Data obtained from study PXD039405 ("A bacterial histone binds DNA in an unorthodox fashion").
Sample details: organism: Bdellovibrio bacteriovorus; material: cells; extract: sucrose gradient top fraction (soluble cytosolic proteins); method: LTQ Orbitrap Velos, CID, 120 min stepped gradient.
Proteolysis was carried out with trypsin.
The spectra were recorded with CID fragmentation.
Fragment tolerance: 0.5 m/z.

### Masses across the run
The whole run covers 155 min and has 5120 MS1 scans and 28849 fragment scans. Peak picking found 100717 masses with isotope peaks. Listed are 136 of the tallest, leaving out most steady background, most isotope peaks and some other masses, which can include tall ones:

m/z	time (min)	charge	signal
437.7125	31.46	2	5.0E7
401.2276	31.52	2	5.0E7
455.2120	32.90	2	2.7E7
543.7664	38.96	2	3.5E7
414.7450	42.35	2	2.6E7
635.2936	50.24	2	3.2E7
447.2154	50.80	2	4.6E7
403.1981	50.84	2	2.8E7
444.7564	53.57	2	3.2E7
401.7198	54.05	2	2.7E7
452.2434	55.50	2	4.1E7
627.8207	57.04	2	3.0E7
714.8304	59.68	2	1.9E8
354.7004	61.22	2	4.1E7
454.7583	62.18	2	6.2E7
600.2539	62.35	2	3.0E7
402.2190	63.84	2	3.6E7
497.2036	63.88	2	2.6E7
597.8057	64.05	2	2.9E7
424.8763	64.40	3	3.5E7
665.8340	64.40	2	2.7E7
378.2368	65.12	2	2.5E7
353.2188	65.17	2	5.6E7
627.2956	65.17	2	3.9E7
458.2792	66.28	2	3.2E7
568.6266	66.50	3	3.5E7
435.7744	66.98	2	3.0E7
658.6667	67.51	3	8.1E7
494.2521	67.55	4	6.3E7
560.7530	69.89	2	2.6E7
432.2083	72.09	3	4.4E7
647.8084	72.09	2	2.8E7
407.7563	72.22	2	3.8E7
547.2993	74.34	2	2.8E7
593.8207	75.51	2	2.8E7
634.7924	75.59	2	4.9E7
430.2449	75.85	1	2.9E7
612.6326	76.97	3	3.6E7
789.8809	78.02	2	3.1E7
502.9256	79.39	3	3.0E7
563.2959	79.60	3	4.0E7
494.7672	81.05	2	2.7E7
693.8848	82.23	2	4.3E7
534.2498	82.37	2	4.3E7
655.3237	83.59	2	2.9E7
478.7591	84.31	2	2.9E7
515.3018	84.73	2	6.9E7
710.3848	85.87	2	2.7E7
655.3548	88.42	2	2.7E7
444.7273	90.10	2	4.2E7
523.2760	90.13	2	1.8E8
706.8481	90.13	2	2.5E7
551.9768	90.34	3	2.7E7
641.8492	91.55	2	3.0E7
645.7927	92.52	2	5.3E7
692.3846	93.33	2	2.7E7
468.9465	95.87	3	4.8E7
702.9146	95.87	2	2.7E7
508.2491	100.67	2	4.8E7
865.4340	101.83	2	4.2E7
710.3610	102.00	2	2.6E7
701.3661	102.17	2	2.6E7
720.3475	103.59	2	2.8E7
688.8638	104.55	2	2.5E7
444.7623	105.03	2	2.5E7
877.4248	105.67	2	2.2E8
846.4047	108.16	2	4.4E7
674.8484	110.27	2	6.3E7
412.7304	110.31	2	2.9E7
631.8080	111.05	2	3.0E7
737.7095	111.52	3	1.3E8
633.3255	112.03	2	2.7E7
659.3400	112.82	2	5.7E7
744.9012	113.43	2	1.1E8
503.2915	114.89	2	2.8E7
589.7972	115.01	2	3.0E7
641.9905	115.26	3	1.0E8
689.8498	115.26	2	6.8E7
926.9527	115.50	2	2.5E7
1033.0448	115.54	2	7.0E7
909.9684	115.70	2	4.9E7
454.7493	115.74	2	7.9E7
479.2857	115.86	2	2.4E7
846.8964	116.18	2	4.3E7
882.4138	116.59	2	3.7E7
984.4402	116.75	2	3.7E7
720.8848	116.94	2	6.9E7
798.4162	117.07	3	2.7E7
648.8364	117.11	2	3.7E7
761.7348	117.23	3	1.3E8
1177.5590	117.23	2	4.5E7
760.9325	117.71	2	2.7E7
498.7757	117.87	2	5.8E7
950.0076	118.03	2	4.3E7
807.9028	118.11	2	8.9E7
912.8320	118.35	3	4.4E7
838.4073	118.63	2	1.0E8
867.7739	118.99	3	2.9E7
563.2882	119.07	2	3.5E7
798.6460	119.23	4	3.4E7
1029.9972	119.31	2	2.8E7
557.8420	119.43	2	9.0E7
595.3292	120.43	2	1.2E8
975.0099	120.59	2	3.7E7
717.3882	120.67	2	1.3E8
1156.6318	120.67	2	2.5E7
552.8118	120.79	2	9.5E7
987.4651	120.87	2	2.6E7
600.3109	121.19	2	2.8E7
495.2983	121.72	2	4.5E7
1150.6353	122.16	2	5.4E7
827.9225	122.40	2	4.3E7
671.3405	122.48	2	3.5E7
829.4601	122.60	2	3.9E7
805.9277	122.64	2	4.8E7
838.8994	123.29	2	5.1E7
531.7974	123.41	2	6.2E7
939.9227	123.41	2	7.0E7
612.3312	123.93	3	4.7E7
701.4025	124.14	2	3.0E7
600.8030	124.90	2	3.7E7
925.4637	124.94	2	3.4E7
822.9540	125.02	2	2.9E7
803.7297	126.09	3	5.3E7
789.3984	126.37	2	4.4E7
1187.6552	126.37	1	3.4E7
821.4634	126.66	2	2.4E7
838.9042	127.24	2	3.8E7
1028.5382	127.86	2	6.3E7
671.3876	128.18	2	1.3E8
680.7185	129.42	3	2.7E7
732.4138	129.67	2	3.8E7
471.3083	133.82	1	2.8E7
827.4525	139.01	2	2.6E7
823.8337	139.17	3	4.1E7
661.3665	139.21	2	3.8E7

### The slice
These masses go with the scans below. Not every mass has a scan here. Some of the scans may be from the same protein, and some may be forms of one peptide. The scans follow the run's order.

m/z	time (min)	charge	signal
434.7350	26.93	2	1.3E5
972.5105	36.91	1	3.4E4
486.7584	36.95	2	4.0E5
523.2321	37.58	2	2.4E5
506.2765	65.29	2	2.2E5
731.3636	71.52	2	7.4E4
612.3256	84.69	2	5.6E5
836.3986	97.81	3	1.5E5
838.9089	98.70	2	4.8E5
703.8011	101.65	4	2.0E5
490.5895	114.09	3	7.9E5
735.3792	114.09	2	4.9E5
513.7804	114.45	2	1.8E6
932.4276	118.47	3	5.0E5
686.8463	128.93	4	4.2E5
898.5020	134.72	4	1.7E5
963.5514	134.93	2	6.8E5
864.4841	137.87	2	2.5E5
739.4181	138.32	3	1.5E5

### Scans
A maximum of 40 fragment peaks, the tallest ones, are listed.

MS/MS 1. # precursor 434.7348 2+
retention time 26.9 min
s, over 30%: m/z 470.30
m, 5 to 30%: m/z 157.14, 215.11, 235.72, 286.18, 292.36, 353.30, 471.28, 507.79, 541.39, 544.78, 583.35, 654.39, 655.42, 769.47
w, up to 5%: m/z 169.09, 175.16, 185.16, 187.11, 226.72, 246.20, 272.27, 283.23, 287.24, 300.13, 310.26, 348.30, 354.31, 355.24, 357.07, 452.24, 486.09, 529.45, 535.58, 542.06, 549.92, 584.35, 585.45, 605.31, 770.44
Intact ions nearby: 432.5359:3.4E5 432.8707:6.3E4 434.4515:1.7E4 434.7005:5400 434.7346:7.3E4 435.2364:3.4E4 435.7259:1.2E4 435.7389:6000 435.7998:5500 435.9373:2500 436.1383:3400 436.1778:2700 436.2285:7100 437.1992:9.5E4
Fragment annotation:
470.30 y(4)
654.39 y(6)
286.18 b(3)
583.35 y(5)
471.28 y(4) iso1
215.11 b(2)
235.72 y(4)^2+
292.36 y(5)^2+
769.47 y(7)
655.42 y(6) iso1
157.14 y(1)-H2O
246.20 y(2)
584.35 y(5) iso1
187.11 a(2)
175.16 y(1)
452.24 y(4)-H2O
770.44 y(7) iso1
605.31 b(6)-H2O
Sequence: VDAISHAR
Estimated confidence: very high
Other contenders: none found
From: Alpha-amylase (malA, Q6MKU9)

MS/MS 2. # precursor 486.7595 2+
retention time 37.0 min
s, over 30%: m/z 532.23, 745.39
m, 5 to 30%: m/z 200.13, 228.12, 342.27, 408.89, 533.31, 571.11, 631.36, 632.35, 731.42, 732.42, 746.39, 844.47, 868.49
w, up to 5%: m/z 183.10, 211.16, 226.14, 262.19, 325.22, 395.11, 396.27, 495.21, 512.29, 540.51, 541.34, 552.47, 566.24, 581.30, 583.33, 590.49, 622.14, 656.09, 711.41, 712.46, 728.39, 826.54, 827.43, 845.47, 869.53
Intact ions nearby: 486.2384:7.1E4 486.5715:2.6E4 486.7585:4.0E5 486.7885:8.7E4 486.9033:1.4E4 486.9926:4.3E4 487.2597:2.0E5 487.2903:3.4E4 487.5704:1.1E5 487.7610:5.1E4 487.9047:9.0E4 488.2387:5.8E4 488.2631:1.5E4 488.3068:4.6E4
Fragment annotation:
745.39 y(7)
532.23 y(5)
200.13 a(2)
746.39 y(7) iso1
228.12 b(2)
631.36 y(6)
342.27 b(3)
632.35 y(6) iso1
533.31 y(5) iso1
728.39 y(7)-NH3
512.29 b(5)
262.19 y(2)
495.21 b(5)-NH3
325.22 b(3)-NH3
566.24 b(6)-NH3
211.16 b(2)-NH3
583.33 b(6)
711.41 b(7)
826.54 b(8)
Sequence: NINVAAQDK
Estimated confidence: very high
Other contenders: none found
From: Alpha-amylase (malA, Q6MKU9)

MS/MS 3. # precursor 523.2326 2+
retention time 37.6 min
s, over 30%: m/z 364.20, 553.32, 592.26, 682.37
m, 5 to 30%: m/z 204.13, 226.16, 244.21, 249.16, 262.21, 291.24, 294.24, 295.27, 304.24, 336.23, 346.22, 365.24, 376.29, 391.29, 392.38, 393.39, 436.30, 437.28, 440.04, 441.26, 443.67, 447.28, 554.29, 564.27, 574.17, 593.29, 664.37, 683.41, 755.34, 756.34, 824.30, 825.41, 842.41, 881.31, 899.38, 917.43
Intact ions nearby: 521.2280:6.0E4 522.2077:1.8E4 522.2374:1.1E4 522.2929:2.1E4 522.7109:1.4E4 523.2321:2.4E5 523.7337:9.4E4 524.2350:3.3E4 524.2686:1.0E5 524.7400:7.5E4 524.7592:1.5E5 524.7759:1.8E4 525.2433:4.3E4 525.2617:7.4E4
Fragment annotation: none
Sequence: unknown

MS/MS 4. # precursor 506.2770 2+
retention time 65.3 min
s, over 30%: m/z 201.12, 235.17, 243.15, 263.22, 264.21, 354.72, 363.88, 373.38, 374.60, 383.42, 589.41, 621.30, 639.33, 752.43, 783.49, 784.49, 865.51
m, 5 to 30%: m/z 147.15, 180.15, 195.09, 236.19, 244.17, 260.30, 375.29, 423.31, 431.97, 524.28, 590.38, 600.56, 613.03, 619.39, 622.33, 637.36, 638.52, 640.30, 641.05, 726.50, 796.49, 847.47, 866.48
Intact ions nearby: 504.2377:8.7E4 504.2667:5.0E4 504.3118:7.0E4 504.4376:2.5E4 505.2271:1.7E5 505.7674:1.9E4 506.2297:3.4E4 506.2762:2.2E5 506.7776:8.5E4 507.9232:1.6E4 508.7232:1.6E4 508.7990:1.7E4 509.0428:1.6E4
Fragment annotation:
363.88 y(6)^2+
783.49 y(7)
589.41 y(5)
373.38 y(3)
201.12 a(2)
865.51 b(8)
639.33 b(6)
784.49 y(7) iso1
752.43 b(7)
621.30 b(6)-H2O
590.38 y(5) iso1
726.50 y(6)
423.31 b(4)
866.48 b(8) iso1
847.47 b(8)-H2O
524.28 b(5)
260.30 y(2)
640.30 b(6) iso1
147.15 y(1)
Sequence: DLGHTDILK
Estimated confidence: very high
Other contenders: none found
From: Pyridoxal phosphate biosynthetic protein (pdxA, Q3V7R5)

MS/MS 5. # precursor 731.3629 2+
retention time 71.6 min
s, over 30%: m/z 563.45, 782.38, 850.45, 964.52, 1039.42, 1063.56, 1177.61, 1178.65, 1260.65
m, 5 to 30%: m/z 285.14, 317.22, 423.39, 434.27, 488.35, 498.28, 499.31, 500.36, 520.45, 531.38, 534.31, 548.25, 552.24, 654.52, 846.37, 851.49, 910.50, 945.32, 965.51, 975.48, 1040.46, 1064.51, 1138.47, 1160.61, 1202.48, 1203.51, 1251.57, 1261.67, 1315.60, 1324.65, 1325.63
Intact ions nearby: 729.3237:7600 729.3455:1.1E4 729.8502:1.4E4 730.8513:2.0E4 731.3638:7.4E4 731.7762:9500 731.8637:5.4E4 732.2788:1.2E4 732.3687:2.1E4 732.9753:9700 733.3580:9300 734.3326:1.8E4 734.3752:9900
Fragment annotation:
1177.61 y(10)
964.52 y(8)
1178.65 y(10) iso1
850.45 y(7)
1063.56 y(9)
1039.42 b(9)
782.38 b(7)
423.39 y(3)
965.51 y(8) iso1
498.28 b(4)
1202.48 b(10)
552.24 y(4)
1315.60 b(11)
851.49 y(7) iso1
1160.61 y(10)-NH3
285.14 b(2)
1064.51 y(9) iso1
1324.65 y(11)
1040.46 b(9) iso1
520.45 b(9)^2+
910.50 b(8)
1325.63 y(11) iso1
534.31 y(4)-H2O
1203.51 b(10) iso1
Sequence: HM[+15.9949]NVNGIQEYLK
Estimated confidence: very high
Other contenders: none found
From: Alpha-amylase (malA, Q6MKU9)

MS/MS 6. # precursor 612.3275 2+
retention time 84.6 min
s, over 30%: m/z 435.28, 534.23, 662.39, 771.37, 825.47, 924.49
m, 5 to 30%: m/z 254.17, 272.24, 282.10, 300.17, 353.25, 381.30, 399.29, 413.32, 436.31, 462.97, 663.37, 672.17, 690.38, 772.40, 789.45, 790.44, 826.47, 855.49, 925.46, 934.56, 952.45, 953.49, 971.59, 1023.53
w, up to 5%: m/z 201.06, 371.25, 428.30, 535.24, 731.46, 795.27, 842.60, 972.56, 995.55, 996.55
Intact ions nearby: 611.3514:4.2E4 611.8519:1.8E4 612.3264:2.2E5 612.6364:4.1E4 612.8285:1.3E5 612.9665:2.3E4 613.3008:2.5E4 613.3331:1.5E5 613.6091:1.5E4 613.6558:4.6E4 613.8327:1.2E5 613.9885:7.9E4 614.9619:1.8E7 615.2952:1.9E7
Fragment annotation:
825.47 y(6)
435.28 y(3)
662.39 y(5)
924.49 y(7)
771.37 b(7)-H2O
534.23 y(4)
381.30 b(4)-H2O
272.24 y(2)
789.45 b(7)
826.47 y(6) iso1
952.45 b(8)
462.97 y(7)^2+
300.17 b(3)
663.37 y(5) iso1
925.46 y(7) iso1
399.29 b(4)
1023.53 y(8)
690.38 b(6)
934.56 b(8)-H2O
790.44 b(7) iso1
953.49 b(8) iso1
413.32 y(6)^2+
282.10 b(3)-H2O
436.31 y(3) iso1
254.17 y(2)-H2O
201.06 b(2)
535.24 y(4) iso1
371.25 a(4)
Sequence: EAVVYQVYPR
Estimated confidence: very high
Other contenders: none found
From: Alpha-amylase (malA, Q6MKU9)

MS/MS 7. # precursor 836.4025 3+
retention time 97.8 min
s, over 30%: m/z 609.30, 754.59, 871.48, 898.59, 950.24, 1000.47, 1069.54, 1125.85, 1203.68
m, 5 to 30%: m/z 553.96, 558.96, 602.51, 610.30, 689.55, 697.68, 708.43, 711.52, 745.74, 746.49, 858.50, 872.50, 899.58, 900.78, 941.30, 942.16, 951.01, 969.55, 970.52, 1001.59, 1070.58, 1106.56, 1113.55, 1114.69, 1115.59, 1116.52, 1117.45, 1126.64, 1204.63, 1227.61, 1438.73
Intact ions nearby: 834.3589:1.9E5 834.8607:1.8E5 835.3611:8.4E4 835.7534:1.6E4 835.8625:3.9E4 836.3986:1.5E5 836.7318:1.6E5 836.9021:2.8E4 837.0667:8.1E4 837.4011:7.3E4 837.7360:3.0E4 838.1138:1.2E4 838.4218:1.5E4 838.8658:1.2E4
Fragment annotation:
609.30 y(5)
950.24 b(17)^2+
1000.47 y(8)
871.48 y(7)
1125.85 y(20)^2+
754.59 b(14)^2+
1069.54 b(10)
708.43 y(6)
1001.59 y(8) iso1
610.30 y(5) iso1
900.78 b(16)^2+
1070.58 b(10) iso1
1113.55 y(9)
858.50 b(8)
1114.69 y(9) iso1
872.50 y(7) iso1
1227.61 y(10)
1438.73 y(12)
Sequence: KEPGLADM[+15.9949]PNPNNLEYVPSYDK
Estimated confidence: high
Other contenders: none found
From: Alpha-amylase (malA, Q6MKU9)

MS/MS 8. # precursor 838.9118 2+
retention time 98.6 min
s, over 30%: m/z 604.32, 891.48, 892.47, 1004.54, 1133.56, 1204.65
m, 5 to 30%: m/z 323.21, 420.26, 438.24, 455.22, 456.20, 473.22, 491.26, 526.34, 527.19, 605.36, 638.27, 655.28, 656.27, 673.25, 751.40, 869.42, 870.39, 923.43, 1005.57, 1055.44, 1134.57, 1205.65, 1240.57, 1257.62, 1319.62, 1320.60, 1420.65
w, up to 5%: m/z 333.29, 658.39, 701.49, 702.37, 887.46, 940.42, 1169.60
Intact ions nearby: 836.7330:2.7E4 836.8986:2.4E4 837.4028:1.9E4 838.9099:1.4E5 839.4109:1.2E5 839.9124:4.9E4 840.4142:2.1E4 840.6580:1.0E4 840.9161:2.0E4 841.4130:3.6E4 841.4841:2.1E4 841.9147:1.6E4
Fragment annotation:
891.48 y(9)
1004.54 y(10)
604.32 y(6)
1204.65 y(12)
1133.56 y(11)
892.47 y(9) iso1
656.27 b(7)-NH3
1005.57 y(10) iso1
420.26 y(4)
655.28 b(7)-H2O
456.20 b(5)-NH3
1134.57 y(11) iso1
455.22 b(5)-H2O
1205.65 y(12) iso1
491.26 y(5)
527.19 b(6)-NH3
1319.62 y(13)
1055.44 b(11)-H2O
1420.65 y(14)
605.36 y(6) iso1
526.34 b(6)-H2O
869.42 b(9)-H2O
673.25 b(7)
1240.57 b(13)-NH3
1257.62 b(13)
1320.60 y(13) iso1
701.49 y(7)-H2O
333.29 y(3)
887.46 b(9)
940.42 b(10)-H2O
1169.60 b(12)-NH3
Sequence: QGATDAEITADLASASR
Estimated confidence: very high
Other contenders: none found
From: Alpha-amylase (malA, Q6MKU9)

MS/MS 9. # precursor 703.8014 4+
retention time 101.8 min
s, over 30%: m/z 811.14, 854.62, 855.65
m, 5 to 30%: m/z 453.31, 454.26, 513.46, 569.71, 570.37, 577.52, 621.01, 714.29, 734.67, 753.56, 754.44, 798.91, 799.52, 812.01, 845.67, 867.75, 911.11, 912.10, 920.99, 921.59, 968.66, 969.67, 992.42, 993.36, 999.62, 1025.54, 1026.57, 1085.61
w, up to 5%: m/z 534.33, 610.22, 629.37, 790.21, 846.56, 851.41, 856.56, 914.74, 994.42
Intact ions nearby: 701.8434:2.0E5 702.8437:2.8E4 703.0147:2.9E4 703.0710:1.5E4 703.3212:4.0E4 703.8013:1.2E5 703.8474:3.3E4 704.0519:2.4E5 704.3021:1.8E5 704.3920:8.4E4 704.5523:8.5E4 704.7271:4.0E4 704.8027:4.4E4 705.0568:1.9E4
Fragment annotation:
854.62 y(14)^2+
811.14 y(13)^2+
968.66 y(16)^2+
992.42 b(9)
753.56 y(12)^2+
911.11 y(15)^2+
993.36 b(9) iso1
714.29 b(7)
Sequence: SPQDDNGYDISDYQDIHHEFGTMK
Estimated confidence: high
Other contenders: none found
From: Alpha-amylase (malA, Q6MKU9)

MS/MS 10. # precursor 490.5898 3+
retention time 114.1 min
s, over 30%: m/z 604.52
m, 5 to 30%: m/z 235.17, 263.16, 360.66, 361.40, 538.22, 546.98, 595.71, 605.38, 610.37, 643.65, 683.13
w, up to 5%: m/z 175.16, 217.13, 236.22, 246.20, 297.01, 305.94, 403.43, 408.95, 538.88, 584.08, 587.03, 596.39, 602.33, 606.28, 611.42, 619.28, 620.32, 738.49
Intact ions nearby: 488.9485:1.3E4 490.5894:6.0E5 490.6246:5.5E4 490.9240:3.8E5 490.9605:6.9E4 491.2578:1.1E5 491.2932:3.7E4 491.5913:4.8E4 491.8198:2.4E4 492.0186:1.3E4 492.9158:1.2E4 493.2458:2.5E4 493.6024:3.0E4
Fragment annotation:
604.52 y(10)^2+
546.98 y(9)^2+
235.17 a(2)
361.40 y(6)-NH3^2+
263.16 b(2)
610.37 y(5)
619.28 b(5)
611.42 y(5) iso1
620.32 b(5) iso1
Sequence: DFDQLLQQVHAR
Estimated confidence: very high
Other contenders: none found
From: Alpha-amylase (malA, Q6MKU9)

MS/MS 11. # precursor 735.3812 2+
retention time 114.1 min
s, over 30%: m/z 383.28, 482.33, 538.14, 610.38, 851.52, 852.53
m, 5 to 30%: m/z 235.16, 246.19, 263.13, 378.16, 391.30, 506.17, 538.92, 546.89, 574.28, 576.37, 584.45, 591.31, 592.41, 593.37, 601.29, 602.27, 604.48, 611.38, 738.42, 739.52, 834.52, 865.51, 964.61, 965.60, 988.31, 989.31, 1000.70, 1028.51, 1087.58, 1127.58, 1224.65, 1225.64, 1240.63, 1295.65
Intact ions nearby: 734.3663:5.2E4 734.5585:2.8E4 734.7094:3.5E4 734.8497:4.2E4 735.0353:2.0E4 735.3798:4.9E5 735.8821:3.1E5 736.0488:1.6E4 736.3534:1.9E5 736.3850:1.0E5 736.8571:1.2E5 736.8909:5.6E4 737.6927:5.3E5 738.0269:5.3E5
Same neutral mass as scan 10, in a different charge state and at about the same time. The peaks in common include that scan's b(2), y(5), y(9)^2+ and y(10)^2+.
Fragment annotation:
851.52 y(7)
610.38 y(5)
383.28 y(3)
482.33 y(4)
852.53 y(7) iso1
964.61 y(8)
738.42 y(6)
604.48 y(10)^2+
546.89 y(9)^2+
1224.65 b(10)
506.17 b(4)
602.27 b(5)-NH3
1225.64 b(10) iso1
965.60 y(8) iso1
1087.58 b(9)
601.29 b(5)-H2O
739.52 y(6) iso1
611.38 y(5) iso1
378.16 b(3)
1295.65 b(11)
593.37 y(5)-NH3
834.52 y(7)-NH3
592.41 y(5)-H2O
246.19 y(2)
263.13 b(2)
591.31 a(5)
235.16 a(2)
Sequence: DFDQLLQQVHAR
Estimated confidence: very high
Other contenders: none found
From: Alpha-amylase (malA, Q6MKU9)

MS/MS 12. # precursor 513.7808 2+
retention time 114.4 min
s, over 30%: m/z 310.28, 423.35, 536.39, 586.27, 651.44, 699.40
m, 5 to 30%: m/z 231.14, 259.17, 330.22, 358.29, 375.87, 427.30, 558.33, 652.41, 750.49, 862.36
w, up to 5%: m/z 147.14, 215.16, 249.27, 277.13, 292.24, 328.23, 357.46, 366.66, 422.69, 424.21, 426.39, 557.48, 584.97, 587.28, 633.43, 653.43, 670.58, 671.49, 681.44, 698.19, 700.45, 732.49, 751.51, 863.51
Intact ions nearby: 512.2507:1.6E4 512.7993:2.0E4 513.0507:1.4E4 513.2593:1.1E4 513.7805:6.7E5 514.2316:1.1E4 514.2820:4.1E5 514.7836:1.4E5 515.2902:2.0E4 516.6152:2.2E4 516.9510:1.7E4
Fragment annotation:
651.44 y(5)
423.35 y(3)
586.27 b(5)-H2O
310.28 y(2)
699.40 b(6)-H2O
536.39 y(4)
750.49 y(6)
358.29 b(3)-H2O
375.87 y(6)^2+
862.36 b(7)-H2O
259.17 b(2)-H2O
652.41 y(5) iso1
633.43 y(5)-H2O
292.24 y(2)-H2O
424.21 y(3) iso1
249.27 a(2)
732.49 y(6)-H2O
277.13 b(2)
147.14 y(1)
751.51 y(6) iso1
Sequence: EFVDLIYK
Estimated confidence: very high
Other contenders: none found
From: Ppx protein (ppx, Q6MP50)

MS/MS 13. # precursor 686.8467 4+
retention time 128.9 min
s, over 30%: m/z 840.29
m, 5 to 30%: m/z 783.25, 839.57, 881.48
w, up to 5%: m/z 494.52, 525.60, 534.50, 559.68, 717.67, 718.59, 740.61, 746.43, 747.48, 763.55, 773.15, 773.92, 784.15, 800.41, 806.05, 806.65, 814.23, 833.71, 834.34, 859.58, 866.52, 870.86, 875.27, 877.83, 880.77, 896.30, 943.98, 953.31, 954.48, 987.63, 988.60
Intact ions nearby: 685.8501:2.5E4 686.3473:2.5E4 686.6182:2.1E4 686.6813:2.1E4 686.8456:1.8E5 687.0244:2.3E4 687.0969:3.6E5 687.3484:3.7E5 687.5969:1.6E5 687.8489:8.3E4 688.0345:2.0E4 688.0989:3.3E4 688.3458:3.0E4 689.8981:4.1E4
Fragment annotation:
783.25 y(14)^2+
839.57 y(15)^2+
717.67 y(13)^2+
746.43 y(6)
987.63 y(9)
747.48 y(6) iso1
988.60 y(9) iso1
Sequence: NLTENHMNIIMGEFIGALGEHIYK
Estimated confidence: very high
Other contenders: none found
From: Ppx protein (ppx, Q6MP50)

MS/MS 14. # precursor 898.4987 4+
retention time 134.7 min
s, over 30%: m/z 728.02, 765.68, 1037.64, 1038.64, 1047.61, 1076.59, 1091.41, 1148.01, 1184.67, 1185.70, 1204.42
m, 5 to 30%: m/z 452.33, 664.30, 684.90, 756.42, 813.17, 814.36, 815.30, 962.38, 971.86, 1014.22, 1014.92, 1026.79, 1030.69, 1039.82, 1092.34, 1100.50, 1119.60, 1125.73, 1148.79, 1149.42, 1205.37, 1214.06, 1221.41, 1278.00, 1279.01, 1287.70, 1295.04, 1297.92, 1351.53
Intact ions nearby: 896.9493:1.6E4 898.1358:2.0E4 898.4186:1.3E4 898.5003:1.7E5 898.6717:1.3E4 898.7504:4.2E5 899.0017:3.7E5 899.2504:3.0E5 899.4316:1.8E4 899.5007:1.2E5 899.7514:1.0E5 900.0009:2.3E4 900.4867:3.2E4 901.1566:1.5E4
Fragment annotation:
1148.01 b(23)^2+
1037.64 y(9)
765.68 b(23)^3+
1047.61 b(30)^3+
1184.67 y(10)
728.02 b(15)^2+ or b(22)^3+
1091.41 b(22)^2+
1204.42 b(24)^2+
1076.59 b(31)^3+
1038.64 y(9) iso1
1185.70 y(10) iso1
813.17 b(17)^2+
1351.53 b(26)^2+
1278.00 b(25)^2+
962.38 b(20)^2+
684.90 b(21)^3+
1026.79 b(21)^2+
452.33 y(4)
756.42 b(16)^2+
1297.92 y(11)
664.30 y(6)
Sequence: KPIGVLGLNPHAGEAGLIGQEELLFFPELVSFAK
Estimated confidence: high
Other contenders: none found
From: Pyridoxal phosphate biosynthetic protein (pdxA, Q3V7R5)

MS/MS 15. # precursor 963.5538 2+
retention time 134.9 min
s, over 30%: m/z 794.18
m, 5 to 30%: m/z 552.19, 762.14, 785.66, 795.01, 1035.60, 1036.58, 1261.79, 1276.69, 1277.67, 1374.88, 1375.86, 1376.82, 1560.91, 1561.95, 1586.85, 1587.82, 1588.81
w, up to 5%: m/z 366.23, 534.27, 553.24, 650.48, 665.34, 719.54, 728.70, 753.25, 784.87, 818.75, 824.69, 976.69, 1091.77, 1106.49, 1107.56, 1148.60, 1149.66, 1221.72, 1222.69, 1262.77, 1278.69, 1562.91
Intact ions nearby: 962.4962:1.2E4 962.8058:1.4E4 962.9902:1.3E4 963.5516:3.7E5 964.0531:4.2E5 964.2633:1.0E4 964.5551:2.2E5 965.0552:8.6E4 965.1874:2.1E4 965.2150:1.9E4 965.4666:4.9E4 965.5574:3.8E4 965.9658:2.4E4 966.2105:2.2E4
Fragment annotation:
794.18 y(14)^2+
1374.88 b(13)
1586.85 y(14)
552.19 y(4)
1276.69 y(11)
1587.82 y(14) iso1
1261.79 b(12)
1560.91 b(14)
1561.95 b(14) iso1
1277.67 y(11) iso1
1106.49 y(9)
366.23 y(3)
1262.77 b(12) iso1
665.34 y(5)
1148.60 b(11)
553.24 y(4) iso1
976.69 b(9)
1091.77 b(10)
1107.56 y(9) iso1
650.48 b(6)
1149.66 b(11) iso1
Sequence: ILIPNVGLRDGLIWSM[+15.9949]L
Estimated confidence: very high
Other contenders: none found
From: Ppx protein (ppx, Q6MP50)

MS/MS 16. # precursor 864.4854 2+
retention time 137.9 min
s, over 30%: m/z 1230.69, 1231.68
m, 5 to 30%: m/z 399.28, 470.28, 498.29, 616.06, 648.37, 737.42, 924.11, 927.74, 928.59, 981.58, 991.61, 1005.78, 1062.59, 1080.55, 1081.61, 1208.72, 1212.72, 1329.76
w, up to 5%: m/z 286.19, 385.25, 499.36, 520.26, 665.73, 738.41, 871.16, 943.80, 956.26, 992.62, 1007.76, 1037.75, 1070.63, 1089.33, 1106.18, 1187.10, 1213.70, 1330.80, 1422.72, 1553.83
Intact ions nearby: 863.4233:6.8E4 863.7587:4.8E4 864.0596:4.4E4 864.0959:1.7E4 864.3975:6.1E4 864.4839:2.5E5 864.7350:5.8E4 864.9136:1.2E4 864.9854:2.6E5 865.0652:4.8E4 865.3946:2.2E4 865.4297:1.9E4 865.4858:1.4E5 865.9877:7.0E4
Fragment annotation:
1230.69 y(11)
1231.68 y(11) iso1
498.29 b(5)
1080.55 b(11)
399.28 b(4)
737.42 b(8)
1329.76 y(12)
991.61 y(8)
981.58 b(10)
616.06 y(11)^2+
1212.72 y(11)-H2O
470.28 a(5)
1208.72 b(12)
1330.80 y(12) iso1
520.26 y(4)
1422.72 b(14)
1553.83 b(15)
286.19 b(3)
738.41 b(8) iso1
499.36 b(5) iso1
992.62 y(8) iso1
Sequence: ADVIVPAAMLVQTIMR
Estimated confidence: very high
Other contenders: none found
From: Ppx protein (ppx, Q6MP50)

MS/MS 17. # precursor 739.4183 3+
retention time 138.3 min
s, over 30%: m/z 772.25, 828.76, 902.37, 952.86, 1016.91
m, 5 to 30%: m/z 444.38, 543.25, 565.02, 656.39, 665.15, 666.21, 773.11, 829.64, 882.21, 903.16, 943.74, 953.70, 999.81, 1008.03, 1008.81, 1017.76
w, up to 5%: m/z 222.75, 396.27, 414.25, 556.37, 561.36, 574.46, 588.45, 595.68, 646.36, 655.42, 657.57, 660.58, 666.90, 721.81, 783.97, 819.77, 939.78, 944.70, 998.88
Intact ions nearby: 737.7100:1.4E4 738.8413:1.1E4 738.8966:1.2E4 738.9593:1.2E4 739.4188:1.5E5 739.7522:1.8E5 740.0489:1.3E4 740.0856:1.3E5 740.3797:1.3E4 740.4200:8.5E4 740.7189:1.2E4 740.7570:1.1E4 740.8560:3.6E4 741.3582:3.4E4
Fragment annotation:
952.86 y(16)^2+
828.76 y(14)^2+
902.37 y(15)^2+
772.25 y(13)^2+
1016.91 y(17)^2+
665.15 y(11)^2+
1008.03 y(17)-NH3^2+ or y(17)-H2O^2+
444.38 y(3)
565.02 y(9)^2+
543.25 b(5)-H2O
222.75 y(3)^2+
655.42 y(5)-NH3
561.36 b(5)
396.27 b(4)-H2O
414.25 b(4)
646.36 a(6)
Sequence: SPQTFLTLAELTEIIDRLR
Estimated confidence: very high
Other contenders: none found
From: Ppx protein (ppx, Q6MP50)

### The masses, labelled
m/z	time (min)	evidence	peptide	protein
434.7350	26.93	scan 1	VDAISHAR	malA
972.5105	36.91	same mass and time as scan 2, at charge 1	NINVAAQDK	malA
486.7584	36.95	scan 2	NINVAAQDK	malA
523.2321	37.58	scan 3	not assigned	-
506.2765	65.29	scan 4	DLGHTDILK	pdxA
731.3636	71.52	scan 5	HM[+15.9949]NVNGIQEYLK	malA
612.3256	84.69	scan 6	EAVVYQVYPR	malA
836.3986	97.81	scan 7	KEPGLADM[+15.9949]PNPNNLEYVPSYDK	malA
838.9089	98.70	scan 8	QGATDAEITADLASASR	malA
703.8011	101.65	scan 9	SPQDDNGYDISDYQDIHHEFGTMK	malA
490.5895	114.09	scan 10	DFDQLLQQVHAR	malA
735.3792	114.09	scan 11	DFDQLLQQVHAR	malA
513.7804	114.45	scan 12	EFVDLIYK	ppx
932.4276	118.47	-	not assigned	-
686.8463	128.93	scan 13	NLTENHMNIIMGEFIGALGEHIYK	ppx
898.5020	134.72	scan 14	KPIGVLGLNPHAGEAGLIGQEELLFFPELVSFAK	pdxA
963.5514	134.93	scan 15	ILIPNVGLRDGLIWSM[+15.9949]L	ppx
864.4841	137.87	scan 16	ADVIVPAAMLVQTIMR	ppx
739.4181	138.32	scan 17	SPQTFLTLAELTEIIDRLR	ppx

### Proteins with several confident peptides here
- Scans 1, 2, 5, 6, 7, 8, 9, 10 and 11: 8 peptides of Alpha-amylase (malA, Q6MKU9). These scans cover residues 11-20, 59-94, 201-242, 398-414 and 446-454 of its 557 residues.
- Scans 4 and 14: 2 peptides of Pyridoxal phosphate biosynthetic protein (pdxA, Q3V7R5). These scans cover residues 120-128 and 189-222 of its 316 residues.
- Scans 12, 13, 15, 16 and 17: 5 peptides of Ppx protein (ppx, Q6MP50). These scans cover residues 109-116, 190-213, 244-262, 280-295 and 302-318 of its 318 residues.